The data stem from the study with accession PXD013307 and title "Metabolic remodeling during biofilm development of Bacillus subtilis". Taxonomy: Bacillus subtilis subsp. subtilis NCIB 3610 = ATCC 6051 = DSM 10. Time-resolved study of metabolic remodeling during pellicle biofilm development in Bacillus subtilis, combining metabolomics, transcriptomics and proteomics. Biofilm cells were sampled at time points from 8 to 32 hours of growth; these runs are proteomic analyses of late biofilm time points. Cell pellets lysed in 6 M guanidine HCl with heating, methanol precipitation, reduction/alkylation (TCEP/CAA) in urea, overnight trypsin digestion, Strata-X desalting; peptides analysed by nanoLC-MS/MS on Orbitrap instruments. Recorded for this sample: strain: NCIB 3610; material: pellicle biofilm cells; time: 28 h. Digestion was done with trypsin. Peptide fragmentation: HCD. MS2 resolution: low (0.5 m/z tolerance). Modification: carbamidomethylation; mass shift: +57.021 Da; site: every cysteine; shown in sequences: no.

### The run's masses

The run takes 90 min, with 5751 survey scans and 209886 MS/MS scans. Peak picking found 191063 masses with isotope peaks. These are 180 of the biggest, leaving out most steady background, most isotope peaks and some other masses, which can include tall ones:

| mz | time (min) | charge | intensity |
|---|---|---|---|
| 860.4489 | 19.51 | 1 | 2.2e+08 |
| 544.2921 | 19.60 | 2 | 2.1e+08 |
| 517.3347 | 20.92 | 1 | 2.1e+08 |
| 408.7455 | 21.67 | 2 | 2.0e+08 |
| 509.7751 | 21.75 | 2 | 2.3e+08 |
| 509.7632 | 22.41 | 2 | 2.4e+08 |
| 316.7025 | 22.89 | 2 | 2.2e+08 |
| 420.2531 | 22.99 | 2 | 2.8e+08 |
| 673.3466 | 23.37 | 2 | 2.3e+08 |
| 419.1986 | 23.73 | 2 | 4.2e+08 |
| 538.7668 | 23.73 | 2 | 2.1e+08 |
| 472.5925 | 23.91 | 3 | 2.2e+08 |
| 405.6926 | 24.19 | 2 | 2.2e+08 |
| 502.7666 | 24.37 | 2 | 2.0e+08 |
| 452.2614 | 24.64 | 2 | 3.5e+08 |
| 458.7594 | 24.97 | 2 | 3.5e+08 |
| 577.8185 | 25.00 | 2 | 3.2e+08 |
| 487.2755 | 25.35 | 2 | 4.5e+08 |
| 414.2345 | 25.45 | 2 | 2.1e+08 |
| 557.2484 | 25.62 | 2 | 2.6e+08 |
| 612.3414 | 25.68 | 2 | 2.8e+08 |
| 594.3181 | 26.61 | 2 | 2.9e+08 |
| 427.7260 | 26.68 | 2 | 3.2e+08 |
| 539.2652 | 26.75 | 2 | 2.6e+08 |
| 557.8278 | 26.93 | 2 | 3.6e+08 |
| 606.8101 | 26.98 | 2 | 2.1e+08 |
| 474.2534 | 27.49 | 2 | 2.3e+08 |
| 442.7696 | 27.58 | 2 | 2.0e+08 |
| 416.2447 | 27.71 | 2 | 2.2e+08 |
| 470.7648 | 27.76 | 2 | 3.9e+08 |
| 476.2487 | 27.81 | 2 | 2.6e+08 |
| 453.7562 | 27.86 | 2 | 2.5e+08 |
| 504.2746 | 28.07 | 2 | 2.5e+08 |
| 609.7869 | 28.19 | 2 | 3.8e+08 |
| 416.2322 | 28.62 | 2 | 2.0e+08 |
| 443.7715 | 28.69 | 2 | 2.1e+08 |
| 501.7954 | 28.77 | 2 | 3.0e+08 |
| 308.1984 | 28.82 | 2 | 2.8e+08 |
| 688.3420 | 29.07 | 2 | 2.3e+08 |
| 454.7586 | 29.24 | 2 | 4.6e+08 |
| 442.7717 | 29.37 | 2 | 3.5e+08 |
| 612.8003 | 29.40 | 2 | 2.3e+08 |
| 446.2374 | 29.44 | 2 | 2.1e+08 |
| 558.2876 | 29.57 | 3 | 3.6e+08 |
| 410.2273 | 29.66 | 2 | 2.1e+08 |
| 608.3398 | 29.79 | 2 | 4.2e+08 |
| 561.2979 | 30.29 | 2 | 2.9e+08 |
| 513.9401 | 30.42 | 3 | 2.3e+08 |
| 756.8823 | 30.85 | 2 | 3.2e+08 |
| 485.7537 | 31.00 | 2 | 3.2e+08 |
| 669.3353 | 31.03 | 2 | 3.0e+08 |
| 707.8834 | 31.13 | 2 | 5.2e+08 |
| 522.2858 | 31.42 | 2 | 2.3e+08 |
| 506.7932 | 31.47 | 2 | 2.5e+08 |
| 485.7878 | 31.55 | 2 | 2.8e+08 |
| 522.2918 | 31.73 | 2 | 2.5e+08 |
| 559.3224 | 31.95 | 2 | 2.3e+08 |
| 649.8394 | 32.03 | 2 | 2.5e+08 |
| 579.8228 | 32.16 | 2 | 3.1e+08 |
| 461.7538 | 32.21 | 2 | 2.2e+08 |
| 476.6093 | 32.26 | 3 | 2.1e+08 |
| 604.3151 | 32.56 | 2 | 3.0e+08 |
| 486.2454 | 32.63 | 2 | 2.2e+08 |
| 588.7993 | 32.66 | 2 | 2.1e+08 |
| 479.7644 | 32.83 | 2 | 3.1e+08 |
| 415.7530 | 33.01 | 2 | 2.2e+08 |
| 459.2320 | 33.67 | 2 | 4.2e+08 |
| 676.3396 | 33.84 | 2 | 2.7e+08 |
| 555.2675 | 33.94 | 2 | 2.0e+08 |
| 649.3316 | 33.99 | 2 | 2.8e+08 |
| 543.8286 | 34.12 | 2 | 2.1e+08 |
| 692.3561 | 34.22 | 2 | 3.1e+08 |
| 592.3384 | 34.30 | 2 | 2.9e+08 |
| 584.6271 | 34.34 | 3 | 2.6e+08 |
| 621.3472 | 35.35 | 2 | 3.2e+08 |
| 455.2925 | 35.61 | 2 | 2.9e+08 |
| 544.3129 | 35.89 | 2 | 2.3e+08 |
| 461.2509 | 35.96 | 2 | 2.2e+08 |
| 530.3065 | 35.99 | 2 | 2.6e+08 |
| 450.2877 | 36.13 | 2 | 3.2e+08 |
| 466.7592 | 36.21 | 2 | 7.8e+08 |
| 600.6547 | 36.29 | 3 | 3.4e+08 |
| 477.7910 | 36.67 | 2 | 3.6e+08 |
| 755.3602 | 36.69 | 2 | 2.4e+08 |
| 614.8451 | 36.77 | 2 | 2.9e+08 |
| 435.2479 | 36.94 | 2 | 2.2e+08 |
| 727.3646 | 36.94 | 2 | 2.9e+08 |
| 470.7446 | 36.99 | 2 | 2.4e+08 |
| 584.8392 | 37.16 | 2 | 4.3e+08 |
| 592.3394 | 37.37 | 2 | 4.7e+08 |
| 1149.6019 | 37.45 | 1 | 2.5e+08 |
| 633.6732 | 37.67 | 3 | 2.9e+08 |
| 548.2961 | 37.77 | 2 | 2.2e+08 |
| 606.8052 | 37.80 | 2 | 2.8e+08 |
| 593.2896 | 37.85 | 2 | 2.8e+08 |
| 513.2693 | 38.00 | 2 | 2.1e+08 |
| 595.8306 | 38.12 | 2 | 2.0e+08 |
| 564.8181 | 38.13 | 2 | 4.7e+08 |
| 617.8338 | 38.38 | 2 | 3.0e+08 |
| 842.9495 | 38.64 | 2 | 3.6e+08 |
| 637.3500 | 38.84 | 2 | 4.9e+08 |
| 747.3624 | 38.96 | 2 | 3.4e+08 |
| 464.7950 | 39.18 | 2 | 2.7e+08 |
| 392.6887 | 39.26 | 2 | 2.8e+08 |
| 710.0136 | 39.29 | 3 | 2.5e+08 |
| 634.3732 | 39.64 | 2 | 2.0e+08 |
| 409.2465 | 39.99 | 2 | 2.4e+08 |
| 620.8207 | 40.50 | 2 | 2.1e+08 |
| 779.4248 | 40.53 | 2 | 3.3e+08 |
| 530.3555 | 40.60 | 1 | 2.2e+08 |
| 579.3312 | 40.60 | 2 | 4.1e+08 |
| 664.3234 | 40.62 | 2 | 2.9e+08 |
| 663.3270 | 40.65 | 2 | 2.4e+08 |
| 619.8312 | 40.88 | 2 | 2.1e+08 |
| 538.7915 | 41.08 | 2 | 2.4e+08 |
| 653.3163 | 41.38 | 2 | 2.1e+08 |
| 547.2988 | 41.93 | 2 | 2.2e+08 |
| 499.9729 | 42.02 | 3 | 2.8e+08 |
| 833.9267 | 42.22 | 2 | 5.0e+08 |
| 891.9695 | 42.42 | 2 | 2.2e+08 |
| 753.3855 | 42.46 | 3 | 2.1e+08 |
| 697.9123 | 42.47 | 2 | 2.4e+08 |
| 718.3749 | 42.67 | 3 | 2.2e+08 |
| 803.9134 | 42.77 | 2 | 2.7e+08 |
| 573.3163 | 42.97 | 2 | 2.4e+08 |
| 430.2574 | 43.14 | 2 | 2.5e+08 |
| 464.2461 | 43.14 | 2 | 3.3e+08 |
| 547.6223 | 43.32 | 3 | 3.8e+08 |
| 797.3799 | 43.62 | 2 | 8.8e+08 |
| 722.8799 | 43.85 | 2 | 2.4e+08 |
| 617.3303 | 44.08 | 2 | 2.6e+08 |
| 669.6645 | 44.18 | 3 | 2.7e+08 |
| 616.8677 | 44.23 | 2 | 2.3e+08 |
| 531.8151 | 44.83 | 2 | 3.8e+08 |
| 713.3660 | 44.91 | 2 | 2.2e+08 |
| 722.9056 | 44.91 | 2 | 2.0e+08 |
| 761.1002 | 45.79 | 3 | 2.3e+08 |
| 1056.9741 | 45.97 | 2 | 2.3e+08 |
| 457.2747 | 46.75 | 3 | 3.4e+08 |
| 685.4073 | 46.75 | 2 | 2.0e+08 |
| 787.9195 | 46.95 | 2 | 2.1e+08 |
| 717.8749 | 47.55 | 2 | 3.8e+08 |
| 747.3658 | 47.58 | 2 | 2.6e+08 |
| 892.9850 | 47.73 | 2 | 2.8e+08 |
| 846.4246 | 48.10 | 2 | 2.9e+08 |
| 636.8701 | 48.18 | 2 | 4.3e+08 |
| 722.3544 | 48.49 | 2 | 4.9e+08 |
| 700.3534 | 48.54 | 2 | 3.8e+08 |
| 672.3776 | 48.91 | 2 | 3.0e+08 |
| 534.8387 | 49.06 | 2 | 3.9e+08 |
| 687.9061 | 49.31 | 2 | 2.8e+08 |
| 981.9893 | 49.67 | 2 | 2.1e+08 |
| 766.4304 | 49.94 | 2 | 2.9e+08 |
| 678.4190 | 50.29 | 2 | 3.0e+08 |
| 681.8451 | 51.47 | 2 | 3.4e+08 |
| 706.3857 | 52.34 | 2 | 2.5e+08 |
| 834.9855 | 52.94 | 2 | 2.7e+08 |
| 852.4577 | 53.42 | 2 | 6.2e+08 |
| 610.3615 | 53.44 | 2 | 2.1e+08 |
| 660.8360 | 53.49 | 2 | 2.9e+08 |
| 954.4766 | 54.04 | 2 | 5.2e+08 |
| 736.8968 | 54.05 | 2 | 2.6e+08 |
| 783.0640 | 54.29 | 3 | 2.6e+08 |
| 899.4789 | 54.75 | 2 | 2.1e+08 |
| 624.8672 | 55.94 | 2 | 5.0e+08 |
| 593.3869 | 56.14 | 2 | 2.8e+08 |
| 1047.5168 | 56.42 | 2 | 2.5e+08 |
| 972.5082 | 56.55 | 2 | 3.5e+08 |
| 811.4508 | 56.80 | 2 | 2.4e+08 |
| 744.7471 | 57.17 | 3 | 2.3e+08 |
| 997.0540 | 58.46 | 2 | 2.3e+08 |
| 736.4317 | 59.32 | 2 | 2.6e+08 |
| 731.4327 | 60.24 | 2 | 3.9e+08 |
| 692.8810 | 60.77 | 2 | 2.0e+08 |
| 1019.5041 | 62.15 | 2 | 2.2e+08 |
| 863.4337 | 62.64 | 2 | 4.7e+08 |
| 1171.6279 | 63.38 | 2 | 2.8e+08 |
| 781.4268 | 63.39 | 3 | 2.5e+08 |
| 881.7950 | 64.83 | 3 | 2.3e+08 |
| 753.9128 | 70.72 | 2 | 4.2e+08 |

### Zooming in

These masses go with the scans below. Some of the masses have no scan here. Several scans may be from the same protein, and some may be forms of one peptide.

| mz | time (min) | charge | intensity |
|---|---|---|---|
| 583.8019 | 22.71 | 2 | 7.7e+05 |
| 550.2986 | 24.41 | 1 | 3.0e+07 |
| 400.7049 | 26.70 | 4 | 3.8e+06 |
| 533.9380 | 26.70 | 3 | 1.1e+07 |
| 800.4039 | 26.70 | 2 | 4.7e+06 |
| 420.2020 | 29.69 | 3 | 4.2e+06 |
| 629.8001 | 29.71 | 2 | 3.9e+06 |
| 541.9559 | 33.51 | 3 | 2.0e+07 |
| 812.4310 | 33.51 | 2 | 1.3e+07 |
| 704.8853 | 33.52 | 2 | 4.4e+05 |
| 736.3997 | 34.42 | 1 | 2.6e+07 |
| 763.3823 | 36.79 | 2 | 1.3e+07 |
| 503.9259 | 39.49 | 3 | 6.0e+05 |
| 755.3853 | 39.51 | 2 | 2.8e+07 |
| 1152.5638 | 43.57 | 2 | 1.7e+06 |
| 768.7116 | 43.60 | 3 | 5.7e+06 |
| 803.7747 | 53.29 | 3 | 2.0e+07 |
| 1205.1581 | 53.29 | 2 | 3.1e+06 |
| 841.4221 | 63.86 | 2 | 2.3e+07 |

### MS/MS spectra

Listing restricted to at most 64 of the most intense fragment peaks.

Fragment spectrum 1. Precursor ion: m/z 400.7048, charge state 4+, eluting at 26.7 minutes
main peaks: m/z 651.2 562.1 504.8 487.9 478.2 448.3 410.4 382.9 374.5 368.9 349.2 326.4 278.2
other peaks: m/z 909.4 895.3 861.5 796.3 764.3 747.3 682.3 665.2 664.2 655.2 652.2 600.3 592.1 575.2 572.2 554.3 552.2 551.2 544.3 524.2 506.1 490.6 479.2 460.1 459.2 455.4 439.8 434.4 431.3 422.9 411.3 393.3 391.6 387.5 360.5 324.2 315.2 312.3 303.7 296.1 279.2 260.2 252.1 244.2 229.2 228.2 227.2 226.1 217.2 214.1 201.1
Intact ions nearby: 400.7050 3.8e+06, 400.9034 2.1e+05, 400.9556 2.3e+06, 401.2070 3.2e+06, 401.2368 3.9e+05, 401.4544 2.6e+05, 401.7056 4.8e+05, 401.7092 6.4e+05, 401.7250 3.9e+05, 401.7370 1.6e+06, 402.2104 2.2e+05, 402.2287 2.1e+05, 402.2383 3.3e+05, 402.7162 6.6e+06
Identified fragments: 278.2 y2 | 349.2 y3 | 478.2 y4 | 592.1 y5 | 214.1 b2 | 651.2 b6 | 326.4 b6^2 | 764.3 b7 | 382.9 b7^2 | 895.3 b8 | 448.3 b8^2 | 504.8 b9^2 | 562.1 b10^2 | 324.2 b3-H2O | 479.2 y4+i | 652.2 b6+i
Likeliest peptide: VNKGDHLMINEAMK
Match probability: 99%
Other candidates: none
Source protein: Pyruvate carboxylase (pyc, Q9KWU4)

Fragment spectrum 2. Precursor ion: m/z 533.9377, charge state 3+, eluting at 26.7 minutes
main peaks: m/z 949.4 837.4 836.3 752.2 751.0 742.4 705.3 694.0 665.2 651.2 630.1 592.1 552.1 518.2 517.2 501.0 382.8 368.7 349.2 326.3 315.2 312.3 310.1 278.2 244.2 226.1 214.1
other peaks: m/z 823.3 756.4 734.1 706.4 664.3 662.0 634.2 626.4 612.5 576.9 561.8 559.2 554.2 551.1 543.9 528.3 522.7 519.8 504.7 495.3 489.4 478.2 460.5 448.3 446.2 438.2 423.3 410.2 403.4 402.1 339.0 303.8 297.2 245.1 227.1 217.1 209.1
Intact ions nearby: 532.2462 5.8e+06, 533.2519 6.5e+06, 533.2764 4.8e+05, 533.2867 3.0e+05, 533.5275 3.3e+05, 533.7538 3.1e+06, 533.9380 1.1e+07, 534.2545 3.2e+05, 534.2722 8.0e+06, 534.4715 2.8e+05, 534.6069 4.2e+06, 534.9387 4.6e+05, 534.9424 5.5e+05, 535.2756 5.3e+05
Same neutral mass as scan 1, at another charge and at about the same time. Shared peaks include scan 1's b7^2, b8^2, b9^2, b10^2, y2, y3, y4 and y5.
Identified fragments: 278.2 y2 | 349.2 y3 | 478.2 y4 | 592.1 y5 | 705.3 y6 | 836.3 y7 | 949.4 y8 | 543.9 y9^2 | 630.1 y11^2 | 694.0 y12^2 | 751.0 y13^2 | 501.0 y13^3 | 214.1 b2 | 651.2 b6 | 326.3 b6^2 | 382.8 b7^2 | 448.3 b8^2 | 504.7 b9^2 | 561.8 b10^2 | 626.4 b11^2 | 662.0 b12^2 | 634.2 b6-NH3 | 706.4 y6+i | 837.4 y7+i
Likeliest peptide: VNKGDHLMINEAMK
Match probability: 99%
Other candidates: none
Source protein: Pyruvate carboxylase (pyc, Q9KWU4)

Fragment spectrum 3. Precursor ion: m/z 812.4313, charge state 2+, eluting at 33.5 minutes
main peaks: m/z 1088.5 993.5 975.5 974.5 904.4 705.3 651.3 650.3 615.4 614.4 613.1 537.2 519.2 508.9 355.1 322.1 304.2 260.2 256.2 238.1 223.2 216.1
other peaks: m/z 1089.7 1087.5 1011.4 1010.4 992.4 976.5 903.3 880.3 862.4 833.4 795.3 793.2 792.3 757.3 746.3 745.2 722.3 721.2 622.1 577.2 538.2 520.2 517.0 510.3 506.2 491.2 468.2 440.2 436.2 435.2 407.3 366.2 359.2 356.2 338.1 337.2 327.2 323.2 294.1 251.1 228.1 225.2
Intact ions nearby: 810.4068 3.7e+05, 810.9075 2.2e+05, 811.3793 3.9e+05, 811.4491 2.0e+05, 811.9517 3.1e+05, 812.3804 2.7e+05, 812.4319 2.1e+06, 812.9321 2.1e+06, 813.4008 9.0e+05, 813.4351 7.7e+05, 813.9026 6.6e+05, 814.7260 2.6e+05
Identified fragments: 260.2 y2 | 359.2 y3 | 614.4 y6 | 745.2 y7 | 903.3 y9 | 974.5 y10 | 1087.5 y11 | 613.1 y12^2 | 705.3 y14^2 | 216.1 b2 | 537.2 b5 | 650.3 b6 | 721.2 b7 | 792.3 b8 | 1010.4 b10 | 519.2 b5-H2O | 862.4 b9-NH3 | 992.4 b10-H2O | 993.5 b10-NH3 | 538.2 b5+i
Likeliest peptide: TNPSHIAASMPGTVIK
Match probability: 99%
Other candidates: none
Source protein: Pyruvate carboxylase (pyc, Q9KWU4)

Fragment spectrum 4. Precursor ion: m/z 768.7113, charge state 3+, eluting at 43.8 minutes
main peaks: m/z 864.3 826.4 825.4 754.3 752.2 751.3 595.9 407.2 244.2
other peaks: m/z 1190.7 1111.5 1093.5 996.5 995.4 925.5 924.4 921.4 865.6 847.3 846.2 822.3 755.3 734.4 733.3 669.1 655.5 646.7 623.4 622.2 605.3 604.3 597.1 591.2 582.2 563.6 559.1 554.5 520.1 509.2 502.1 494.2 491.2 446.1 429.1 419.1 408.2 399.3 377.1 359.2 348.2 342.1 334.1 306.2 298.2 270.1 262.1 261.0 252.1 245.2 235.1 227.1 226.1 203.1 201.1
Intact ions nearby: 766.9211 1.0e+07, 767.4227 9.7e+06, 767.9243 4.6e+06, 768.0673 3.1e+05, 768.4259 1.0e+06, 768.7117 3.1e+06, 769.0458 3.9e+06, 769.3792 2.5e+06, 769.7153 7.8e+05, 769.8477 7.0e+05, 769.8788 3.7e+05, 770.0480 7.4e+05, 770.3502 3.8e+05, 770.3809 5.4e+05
Identified fragments: 244.2 y2 | 407.2 y3 | 520.1 y4 | 591.2 y5 | 754.3 y6 | 825.4 y7 | 924.4 y8 | 995.4 y9 | 509.2 b4 | 622.2 b5 | 751.3 b6 | 864.3 b7 | 655.5 b11^2 | 226.1 y2-H2O | 1093.5 y10-NH3 | 377.1 b3-H2O | 491.2 b4-H2O | 604.3 b5-H2O | 733.3 b6-H2O | 847.3 b7-NH3 | 408.2 y3+i | 755.3 y6+i
Likeliest peptide: EQHNLEISDQDAVAYALYPK
Match probability: 99%
Other candidates: none
Source protein: Pyruvate carboxylase (pyc, Q9KWU4)

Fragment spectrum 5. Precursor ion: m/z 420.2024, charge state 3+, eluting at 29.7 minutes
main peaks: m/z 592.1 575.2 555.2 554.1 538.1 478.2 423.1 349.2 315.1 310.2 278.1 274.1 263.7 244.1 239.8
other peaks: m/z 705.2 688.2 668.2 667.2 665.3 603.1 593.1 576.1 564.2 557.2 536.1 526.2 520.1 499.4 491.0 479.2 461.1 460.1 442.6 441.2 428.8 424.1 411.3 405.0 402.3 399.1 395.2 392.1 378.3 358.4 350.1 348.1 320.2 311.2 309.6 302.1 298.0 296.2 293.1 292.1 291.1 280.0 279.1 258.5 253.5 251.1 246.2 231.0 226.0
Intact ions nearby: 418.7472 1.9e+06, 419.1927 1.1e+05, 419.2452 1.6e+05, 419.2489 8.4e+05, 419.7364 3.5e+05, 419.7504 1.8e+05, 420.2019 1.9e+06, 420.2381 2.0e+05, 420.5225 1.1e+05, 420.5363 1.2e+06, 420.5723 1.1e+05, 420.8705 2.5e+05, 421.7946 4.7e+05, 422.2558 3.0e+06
Compared with scan 1, this peptide measures about 341.20 Da lighter. The peaks in common include that scan's y2, y3, y4 and y5. Shifted by that mass: that scan's b6 to 310.2 (b3 here), b7 to 423.1 (b4 here), b8 to 554.1 (b5 here).
Identified fragments: 278.1 y2 | 349.2 y3 | 478.2 y4 | 239.8 y4^2 | 592.1 y5 | 310.2 b3 | 423.1 b4 | 554.1 b5 | 667.2 b6 | 292.1 b3-H2O | 350.1 y3+i | 424.1 b4+i | 479.2 y4+i | 555.2 b5+i | 593.1 y5+i
Likeliest peptide: GDHLMINEAMK
Match probability: 99%
Other candidates: none
Source protein: Pyruvate carboxylase (pyc, Q9KWU4)

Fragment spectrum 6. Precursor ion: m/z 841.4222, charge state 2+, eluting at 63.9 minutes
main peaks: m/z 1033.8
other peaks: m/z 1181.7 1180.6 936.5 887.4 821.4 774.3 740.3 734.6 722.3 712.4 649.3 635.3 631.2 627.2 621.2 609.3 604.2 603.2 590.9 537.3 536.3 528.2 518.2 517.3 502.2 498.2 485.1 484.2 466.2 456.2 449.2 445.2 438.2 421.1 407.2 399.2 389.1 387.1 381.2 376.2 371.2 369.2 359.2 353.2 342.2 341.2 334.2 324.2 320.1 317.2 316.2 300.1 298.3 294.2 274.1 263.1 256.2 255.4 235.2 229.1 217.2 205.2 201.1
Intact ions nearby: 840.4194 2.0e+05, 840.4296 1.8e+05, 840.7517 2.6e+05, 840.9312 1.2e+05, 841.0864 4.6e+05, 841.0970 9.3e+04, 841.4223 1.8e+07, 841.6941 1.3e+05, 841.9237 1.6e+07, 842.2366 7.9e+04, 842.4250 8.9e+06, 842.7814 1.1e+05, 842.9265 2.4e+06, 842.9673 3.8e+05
Identified fragments: 294.2 y2 | 407.2 y3 | 536.3 y4 | 635.3 y5 | 821.4 y7 | 936.5 y8 | 1033.8 y9 | 517.3 y9^2 | 1180.6 y10 | 274.1 b3 | 387.1 b4 | 502.2 b5 | 649.3 b6 | 256.2 b3-H2O | 369.2 b4-H2O | 484.2 b5-H2O | 631.2 b6-H2O | 359.2 a4 | 621.2 a6 | 485.1 b5-H2O+i | 537.3 y4+i | 1181.7 y10+i
Likeliest peptide: GESLDFPDSVVELFK
Match probability: 99%
Other candidates: none
Source protein: Pyruvate carboxylase (pyc, Q9KWU4)

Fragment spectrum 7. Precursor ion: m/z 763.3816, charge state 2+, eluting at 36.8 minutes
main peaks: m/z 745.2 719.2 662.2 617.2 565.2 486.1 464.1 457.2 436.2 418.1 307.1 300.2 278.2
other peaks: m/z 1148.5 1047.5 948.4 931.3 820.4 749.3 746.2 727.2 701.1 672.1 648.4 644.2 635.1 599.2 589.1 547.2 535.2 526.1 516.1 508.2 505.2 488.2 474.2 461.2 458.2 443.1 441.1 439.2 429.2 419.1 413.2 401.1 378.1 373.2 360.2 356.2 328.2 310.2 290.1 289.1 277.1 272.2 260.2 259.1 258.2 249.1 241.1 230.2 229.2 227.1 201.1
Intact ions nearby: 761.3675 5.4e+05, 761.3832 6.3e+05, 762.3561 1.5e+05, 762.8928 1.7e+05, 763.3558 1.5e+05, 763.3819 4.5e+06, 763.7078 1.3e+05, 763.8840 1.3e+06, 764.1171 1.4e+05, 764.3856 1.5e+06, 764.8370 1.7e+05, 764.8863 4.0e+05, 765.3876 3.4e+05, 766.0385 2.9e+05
Identified fragments: 418.1 y4 | 505.2 y5 | 749.3 y7 | 820.4 y8 | 948.4 y9 | 1047.5 y10 | 277.1 b2 | 378.1 b3 | 401.1 y4-NH3 | 488.2 y5-NH3 | 931.3 y9-NH3 | 360.2 b3-H2O | 461.2 b4-H2O | 249.1 a2 | 419.1 y4+i
Likeliest peptide: M[+15.9949]ETTVQAPFSGTIK
Match probability: 99%
Other candidates: none
Source protein: Pyruvate carboxylase (pyc, Q9KWU4)

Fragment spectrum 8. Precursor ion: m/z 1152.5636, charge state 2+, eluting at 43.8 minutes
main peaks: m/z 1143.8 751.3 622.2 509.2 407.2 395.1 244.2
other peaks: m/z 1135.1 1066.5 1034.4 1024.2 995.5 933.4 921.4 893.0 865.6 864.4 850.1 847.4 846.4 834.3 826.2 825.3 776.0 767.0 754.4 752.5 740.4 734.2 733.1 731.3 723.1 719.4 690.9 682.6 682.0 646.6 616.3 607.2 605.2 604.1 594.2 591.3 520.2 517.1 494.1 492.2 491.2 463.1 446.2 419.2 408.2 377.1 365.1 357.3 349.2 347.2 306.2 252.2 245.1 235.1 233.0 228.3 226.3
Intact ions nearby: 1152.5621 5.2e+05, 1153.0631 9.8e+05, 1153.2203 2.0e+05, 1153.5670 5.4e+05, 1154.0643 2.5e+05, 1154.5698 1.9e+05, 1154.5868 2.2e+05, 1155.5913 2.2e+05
Same neutral mass as scan 4, in a different charge state and at about the same time. Recurring here: scan 4's b7, y2, y3, y4, y5, y6, y7 and y9.
Identified fragments: 244.2 y2 | 407.2 y3 | 520.2 y4 | 591.3 y5 | 754.4 y6 | 825.3 y7 | 995.5 y9 | 1024.2 y18^2 | 395.1 b3 | 509.2 b4 | 622.2 b5 | 751.3 b6 | 864.4 b7 | 1066.5 b9 | 690.9 b12^2 | 740.4 b13^2 | 776.0 b14^2 | 377.1 b3-H2O | 491.2 b4-H2O | 604.1 b5-H2O | 733.1 b6-H2O | 846.4 b7-H2O | 933.4 b8-H2O | 594.2 a5 | 1143.8 prec-H2O^2 | 408.2 y3+i | 752.5 b6+i | 826.2 y7+i
Likeliest peptide: EQHNLEISDQDAVAYALYPK
Match probability: 99%
Other candidates: none
Source protein: Pyruvate carboxylase (pyc, Q9KWU4)

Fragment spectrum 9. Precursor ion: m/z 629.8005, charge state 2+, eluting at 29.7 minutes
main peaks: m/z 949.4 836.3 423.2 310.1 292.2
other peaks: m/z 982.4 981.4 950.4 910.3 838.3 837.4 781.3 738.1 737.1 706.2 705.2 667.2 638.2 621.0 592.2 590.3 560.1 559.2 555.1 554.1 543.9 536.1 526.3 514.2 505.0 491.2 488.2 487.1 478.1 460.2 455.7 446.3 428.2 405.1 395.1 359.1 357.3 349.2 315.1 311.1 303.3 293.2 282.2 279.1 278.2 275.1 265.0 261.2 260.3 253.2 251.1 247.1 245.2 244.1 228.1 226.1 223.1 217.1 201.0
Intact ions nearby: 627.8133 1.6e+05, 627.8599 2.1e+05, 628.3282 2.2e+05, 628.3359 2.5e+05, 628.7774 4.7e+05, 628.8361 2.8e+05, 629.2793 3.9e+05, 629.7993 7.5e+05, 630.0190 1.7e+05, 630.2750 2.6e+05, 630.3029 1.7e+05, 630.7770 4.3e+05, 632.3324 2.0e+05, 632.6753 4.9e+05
The same neutral mass as scan 5, in a different charge state and at about the same time. Shared peaks include scan 5's b3, b4, b5, b6, y2, y3, y4 and y5.
Identified fragments: 278.2 y2 | 349.2 y3 | 478.1 y4 | 592.2 y5 | 705.2 y6 | 836.3 y7 | 949.4 y8 | 543.9 y9^2 | 310.1 b3 | 423.2 b4 | 554.1 b5 | 667.2 b6 | 781.3 b7 | 910.3 b8 | 981.4 b9 | 460.2 y4-H2O | 292.2 b3-H2O | 405.1 b4-H2O | 536.1 b5-H2O | 282.2 a3 | 395.1 a4 | 621.0 prec-H2O^2 | 555.1 b5+i | 706.2 y6+i | 837.4 y7+i | 950.4 y8+i | 982.4 b9+i
Likeliest peptide: GDHLMINEAMK
Match probability: 99%
Other candidates: none
Source protein: Pyruvate carboxylase (pyc, Q9KWU4)

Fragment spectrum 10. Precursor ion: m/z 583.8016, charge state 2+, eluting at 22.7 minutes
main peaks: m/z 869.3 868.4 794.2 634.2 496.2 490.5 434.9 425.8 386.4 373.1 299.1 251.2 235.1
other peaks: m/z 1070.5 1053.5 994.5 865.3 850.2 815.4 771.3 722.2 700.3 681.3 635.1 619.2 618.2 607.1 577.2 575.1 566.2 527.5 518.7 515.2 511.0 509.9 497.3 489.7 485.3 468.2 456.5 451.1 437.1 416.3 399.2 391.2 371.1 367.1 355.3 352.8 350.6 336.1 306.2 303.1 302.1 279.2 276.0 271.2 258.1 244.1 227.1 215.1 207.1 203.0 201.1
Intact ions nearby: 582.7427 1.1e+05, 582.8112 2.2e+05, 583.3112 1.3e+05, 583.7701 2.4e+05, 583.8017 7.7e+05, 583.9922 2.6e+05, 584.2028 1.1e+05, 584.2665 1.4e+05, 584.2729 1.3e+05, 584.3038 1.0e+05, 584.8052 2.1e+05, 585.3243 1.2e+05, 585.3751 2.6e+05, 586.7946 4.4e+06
Identified fragments: 276.0 y2 | 373.1 y3 | 577.2 y5 | 634.2 y6 | 771.3 y7 | 386.4 y7^2 | 868.4 y8 | 434.9 y8^2 | 1053.5 y10 | 299.1 b3 | 794.2 b8 | 258.1 y2-H2O | 425.8 y8-H2O^2 | 515.2 b5-H2O | 271.2 a3 | 635.1 y6+i | 869.3 y8+i
Likeliest peptide: IGQPHGGFPEK
Match probability: 99%
Other candidates: none
Source protein: Pyruvate carboxylase (pyc, Q9KWU4)

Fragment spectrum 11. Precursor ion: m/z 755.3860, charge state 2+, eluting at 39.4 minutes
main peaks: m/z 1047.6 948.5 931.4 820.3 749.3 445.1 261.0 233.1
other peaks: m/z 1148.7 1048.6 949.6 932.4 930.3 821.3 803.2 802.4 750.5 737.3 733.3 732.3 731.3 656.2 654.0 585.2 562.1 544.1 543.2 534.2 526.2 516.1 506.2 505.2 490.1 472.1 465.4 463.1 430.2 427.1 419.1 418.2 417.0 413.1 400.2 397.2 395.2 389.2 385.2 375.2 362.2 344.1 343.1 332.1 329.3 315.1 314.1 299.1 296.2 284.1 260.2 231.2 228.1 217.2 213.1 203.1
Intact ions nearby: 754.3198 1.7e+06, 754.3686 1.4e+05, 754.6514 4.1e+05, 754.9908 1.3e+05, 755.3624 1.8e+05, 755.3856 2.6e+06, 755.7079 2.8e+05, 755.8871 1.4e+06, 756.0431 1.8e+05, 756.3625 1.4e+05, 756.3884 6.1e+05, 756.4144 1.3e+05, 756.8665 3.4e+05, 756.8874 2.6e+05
Against scan 7, this peptide measures about 15.99 Da lighter. Recurring here: scan 7's y4, y5, y7, y8, y9 and y10. Shifted by that mass: scan 7's b2 to 261.0, b3 to 362.2.
Identified fragments: 260.2 y2 | 418.2 y4 | 505.2 y5 | 749.3 y7 | 375.2 y7^2 | 820.3 y8 | 948.5 y9 | 1047.6 y10 | 1148.7 y11 | 261.0 b2 | 362.2 b3 | 463.1 b4 | 562.1 b5 | 343.1 y3-H2O | 400.2 y4-H2O | 731.3 y7-H2O | 802.4 y8-H2O | 445.1 b4-H2O | 544.1 b5-H2O | 233.1 a2 | 534.2 a5 | 344.1 b3-H2O or y3-NH3 | 506.2 y5+i | 821.3 y8+i | 949.6 y9+i | 1048.6 y10+i
Likeliest peptide: METTVQAPFSGTIK
Match probability: 99%
Other candidates: none
Source protein: Pyruvate carboxylase (pyc, Q9KWU4)

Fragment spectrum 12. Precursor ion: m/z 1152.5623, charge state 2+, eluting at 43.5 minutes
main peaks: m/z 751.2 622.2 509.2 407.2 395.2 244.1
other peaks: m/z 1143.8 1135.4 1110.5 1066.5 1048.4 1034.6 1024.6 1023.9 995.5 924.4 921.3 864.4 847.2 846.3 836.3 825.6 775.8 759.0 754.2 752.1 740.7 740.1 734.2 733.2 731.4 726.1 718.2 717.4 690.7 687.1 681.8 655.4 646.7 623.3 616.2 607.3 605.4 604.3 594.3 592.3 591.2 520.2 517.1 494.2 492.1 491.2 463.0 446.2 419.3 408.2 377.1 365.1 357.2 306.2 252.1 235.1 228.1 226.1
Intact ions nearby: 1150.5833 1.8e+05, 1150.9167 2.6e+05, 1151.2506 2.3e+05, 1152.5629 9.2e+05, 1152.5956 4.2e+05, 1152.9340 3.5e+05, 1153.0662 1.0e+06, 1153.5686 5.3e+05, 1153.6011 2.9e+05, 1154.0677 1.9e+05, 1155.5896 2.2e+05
Same neutral mass as scan 4, in a different charge state and at about the same time. Shared peaks include that scan's y2, y3, y4, y5, y6, y7, y8 and y9.
Identified fragments: 244.1 y2 | 407.2 y3 | 520.2 y4 | 591.2 y5 | 754.2 y6 | 825.6 y7 | 924.4 y8 | 995.5 y9 | 1110.5 y10 | 1023.9 y18^2 | 395.2 b3 | 509.2 b4 | 622.2 b5 | 751.2 b6 | 864.4 b7 | 1066.5 b9 | 775.8 b14^2 | 226.1 y2-H2O | 377.1 b3-H2O | 491.2 b4-H2O | 604.3 b5-H2O | 733.2 b6-H2O | 846.3 b7-H2O | 1048.4 b9-H2O | 594.3 a5 | 836.3 a7 | 1143.8 prec-H2O^2 | 408.2 y3+i | 592.3 y5+i | 623.3 b5+i | 752.1 b6+i
Likeliest peptide: EQHNLEISDQDAVAYALYPK
Match probability: 99%
Other candidates: none
Source protein: Pyruvate carboxylase (pyc, Q9KWU4)

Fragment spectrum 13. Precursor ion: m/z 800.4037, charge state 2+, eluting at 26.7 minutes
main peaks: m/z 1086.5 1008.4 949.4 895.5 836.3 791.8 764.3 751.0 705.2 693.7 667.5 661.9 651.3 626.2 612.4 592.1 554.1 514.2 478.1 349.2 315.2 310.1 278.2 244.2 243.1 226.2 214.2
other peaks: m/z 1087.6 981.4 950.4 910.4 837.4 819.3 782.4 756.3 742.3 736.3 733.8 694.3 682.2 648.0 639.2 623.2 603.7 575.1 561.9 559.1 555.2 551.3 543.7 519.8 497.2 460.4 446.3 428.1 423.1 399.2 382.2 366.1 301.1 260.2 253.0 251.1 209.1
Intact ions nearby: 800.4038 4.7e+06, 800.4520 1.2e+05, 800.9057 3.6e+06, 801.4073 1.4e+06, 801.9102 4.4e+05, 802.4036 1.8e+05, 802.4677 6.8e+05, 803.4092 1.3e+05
Same neutral mass as scan 2, in a different charge state and at about the same time. Recurring here: scan 2's y4, y5, y6, y7, y8, y9^2, y12^2 and y13^2.
Identified fragments: 278.2 y2 | 349.2 y3 | 478.1 y4 | 592.1 y5 | 705.2 y6 | 836.3 y7 | 949.4 y8 | 1086.5 y9 | 543.7 y9^2 | 693.7 y12^2 | 751.0 y13^2 | 399.2 b4 | 514.2 b5 | 651.3 b6 | 764.3 b7 | 895.5 b8 | 1008.4 b9 | 561.9 b10^2 | 626.2 b11^2 | 661.9 b12^2 | 260.2 y2-H2O | 497.2 b5-NH3 | 623.2 a6 | 736.3 a7 | 837.4 y7+i | 950.4 y8+i | 1087.6 y9+i
Likeliest peptide: VNKGDHLMINEAMK
Match probability: 99%
Other candidates: none
Source protein: Pyruvate carboxylase (pyc, Q9KWU4)

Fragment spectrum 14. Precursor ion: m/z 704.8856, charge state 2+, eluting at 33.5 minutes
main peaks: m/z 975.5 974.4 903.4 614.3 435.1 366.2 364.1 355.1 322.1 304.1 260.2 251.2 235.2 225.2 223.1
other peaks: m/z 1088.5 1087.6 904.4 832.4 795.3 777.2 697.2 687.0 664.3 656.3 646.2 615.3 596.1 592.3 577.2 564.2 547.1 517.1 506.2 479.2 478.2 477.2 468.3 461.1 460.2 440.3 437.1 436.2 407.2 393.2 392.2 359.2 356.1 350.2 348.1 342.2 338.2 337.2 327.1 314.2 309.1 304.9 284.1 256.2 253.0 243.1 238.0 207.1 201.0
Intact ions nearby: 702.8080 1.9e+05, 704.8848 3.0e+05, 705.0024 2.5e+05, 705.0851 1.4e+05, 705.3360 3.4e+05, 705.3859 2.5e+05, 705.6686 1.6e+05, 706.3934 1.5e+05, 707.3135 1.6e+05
Relative to scan 3, the neutral mass is about 215.09 Da lighter. The two peak together, so the shorter may have broken off the longer in the ion source. Shared peaks include scan 3's y2, y3, y6, y9, y10 and y11. Moved by the same mass: that scan's b5 to 322.1 (b3 here), b6 to 435.1 (b4 here), b7 to 506.2 (b5 here), b8 to 577.2 (b6 here), b10 to 795.3 (b8 here).
Identified fragments: 260.2 y2 | 359.2 y3 | 460.2 y4 | 614.3 y6 | 832.4 y8 | 903.4 y9 | 974.4 y10 | 1087.6 y11 | 656.3 y13^2 | 322.1 b3 | 435.1 b4 | 506.2 b5 | 577.2 b6 | 664.3 b7 | 795.3 b8 | 243.1 y2-NH3 | 342.2 y3-NH3 | 304.1 b3-H2O | 646.2 b7-H2O | 407.2 a4 | 436.2 b4+i | 615.3 y6+i | 904.4 y9+i | 975.5 y10+i | 1088.5 y11+i
Likeliest peptide: PSHIAASMPGTVIK
Match probability: 99%
Other candidates: none
Source protein: Pyruvate carboxylase (pyc, Q9KWU4)

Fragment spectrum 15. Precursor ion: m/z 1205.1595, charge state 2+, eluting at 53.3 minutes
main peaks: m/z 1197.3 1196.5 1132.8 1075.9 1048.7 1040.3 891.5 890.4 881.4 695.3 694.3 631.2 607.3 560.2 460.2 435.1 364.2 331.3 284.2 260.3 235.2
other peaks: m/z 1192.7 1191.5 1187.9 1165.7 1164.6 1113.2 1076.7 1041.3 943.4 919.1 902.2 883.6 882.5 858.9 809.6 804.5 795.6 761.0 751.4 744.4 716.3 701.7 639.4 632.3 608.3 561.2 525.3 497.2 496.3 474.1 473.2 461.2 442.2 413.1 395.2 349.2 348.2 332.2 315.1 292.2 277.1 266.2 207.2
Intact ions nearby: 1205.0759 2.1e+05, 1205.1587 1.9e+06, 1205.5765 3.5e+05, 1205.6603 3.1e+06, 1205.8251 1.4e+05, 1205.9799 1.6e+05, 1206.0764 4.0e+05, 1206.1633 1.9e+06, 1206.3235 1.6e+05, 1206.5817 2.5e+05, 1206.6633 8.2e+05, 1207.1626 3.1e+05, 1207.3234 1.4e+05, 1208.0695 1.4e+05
Identified fragments: 260.3 y2 | 331.3 y3 | 460.2 y4 | 607.3 y5 | 694.3 y6 | 890.4 y8 | 315.1 b3 | 525.3 b5 | 881.4 b8 | 1164.6 b11 | 442.2 y4-H2O | 395.2 b4-NH3 | 461.2 y4+i | 695.3 y6+i | 882.5 b8+i | 1165.7 b11+i
Likeliest peptide: GQEPITVRPGELLEPVSFEAIK
Match probability: 99%
Other candidates: none
Source protein: Pyruvate carboxylase (pyc, Q9KWU4)

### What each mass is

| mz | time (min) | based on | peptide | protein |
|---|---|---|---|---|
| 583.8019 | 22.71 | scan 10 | IGQPHGGFPEK | pyc |
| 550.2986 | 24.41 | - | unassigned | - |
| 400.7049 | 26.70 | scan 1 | VNKGDHLMINEAMK | pyc |
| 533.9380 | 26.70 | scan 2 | VNKGDHLMINEAMK | pyc |
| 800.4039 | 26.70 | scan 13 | VNKGDHLMINEAMK | pyc |
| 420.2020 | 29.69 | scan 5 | GDHLMINEAMK | pyc |
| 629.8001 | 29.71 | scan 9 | GDHLMINEAMK | pyc |
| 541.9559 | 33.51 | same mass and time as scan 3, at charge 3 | TNPSHIAASMPGTVIK | pyc |
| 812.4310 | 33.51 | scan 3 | TNPSHIAASMPGTVIK | pyc |
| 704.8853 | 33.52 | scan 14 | PSHIAASMPGTVIK | pyc |
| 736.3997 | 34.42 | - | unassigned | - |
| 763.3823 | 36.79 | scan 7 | M[+15.9949]ETTVQAPFSGTIK | pyc |
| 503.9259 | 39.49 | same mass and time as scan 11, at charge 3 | METTVQAPFSGTIK | pyc |
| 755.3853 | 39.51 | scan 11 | METTVQAPFSGTIK | pyc |
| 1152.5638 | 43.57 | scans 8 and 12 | EQHNLEISDQDAVAYALYPK | pyc |
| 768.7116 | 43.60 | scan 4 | EQHNLEISDQDAVAYALYPK | pyc |
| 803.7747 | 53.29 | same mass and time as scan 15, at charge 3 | GQEPITVRPGELLEPVSFEAIK | pyc |
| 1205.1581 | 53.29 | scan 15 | GQEPITVRPGELLEPVSFEAIK | pyc |
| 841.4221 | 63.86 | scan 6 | GESLDFPDSVVELFK | pyc |

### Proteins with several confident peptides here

- Scans 1, 2, 3, 4, 5, 6, 7, 8, 9, 10, 11, 12, 13, 14 and 15: 9 peptides of Pyruvate carboxylase (pyc, Q9KWU4). These scans cover residues 903-917, 920-930, 938-959, 964-983, 1075-1090 and 1099-1126 of its 1148 residues.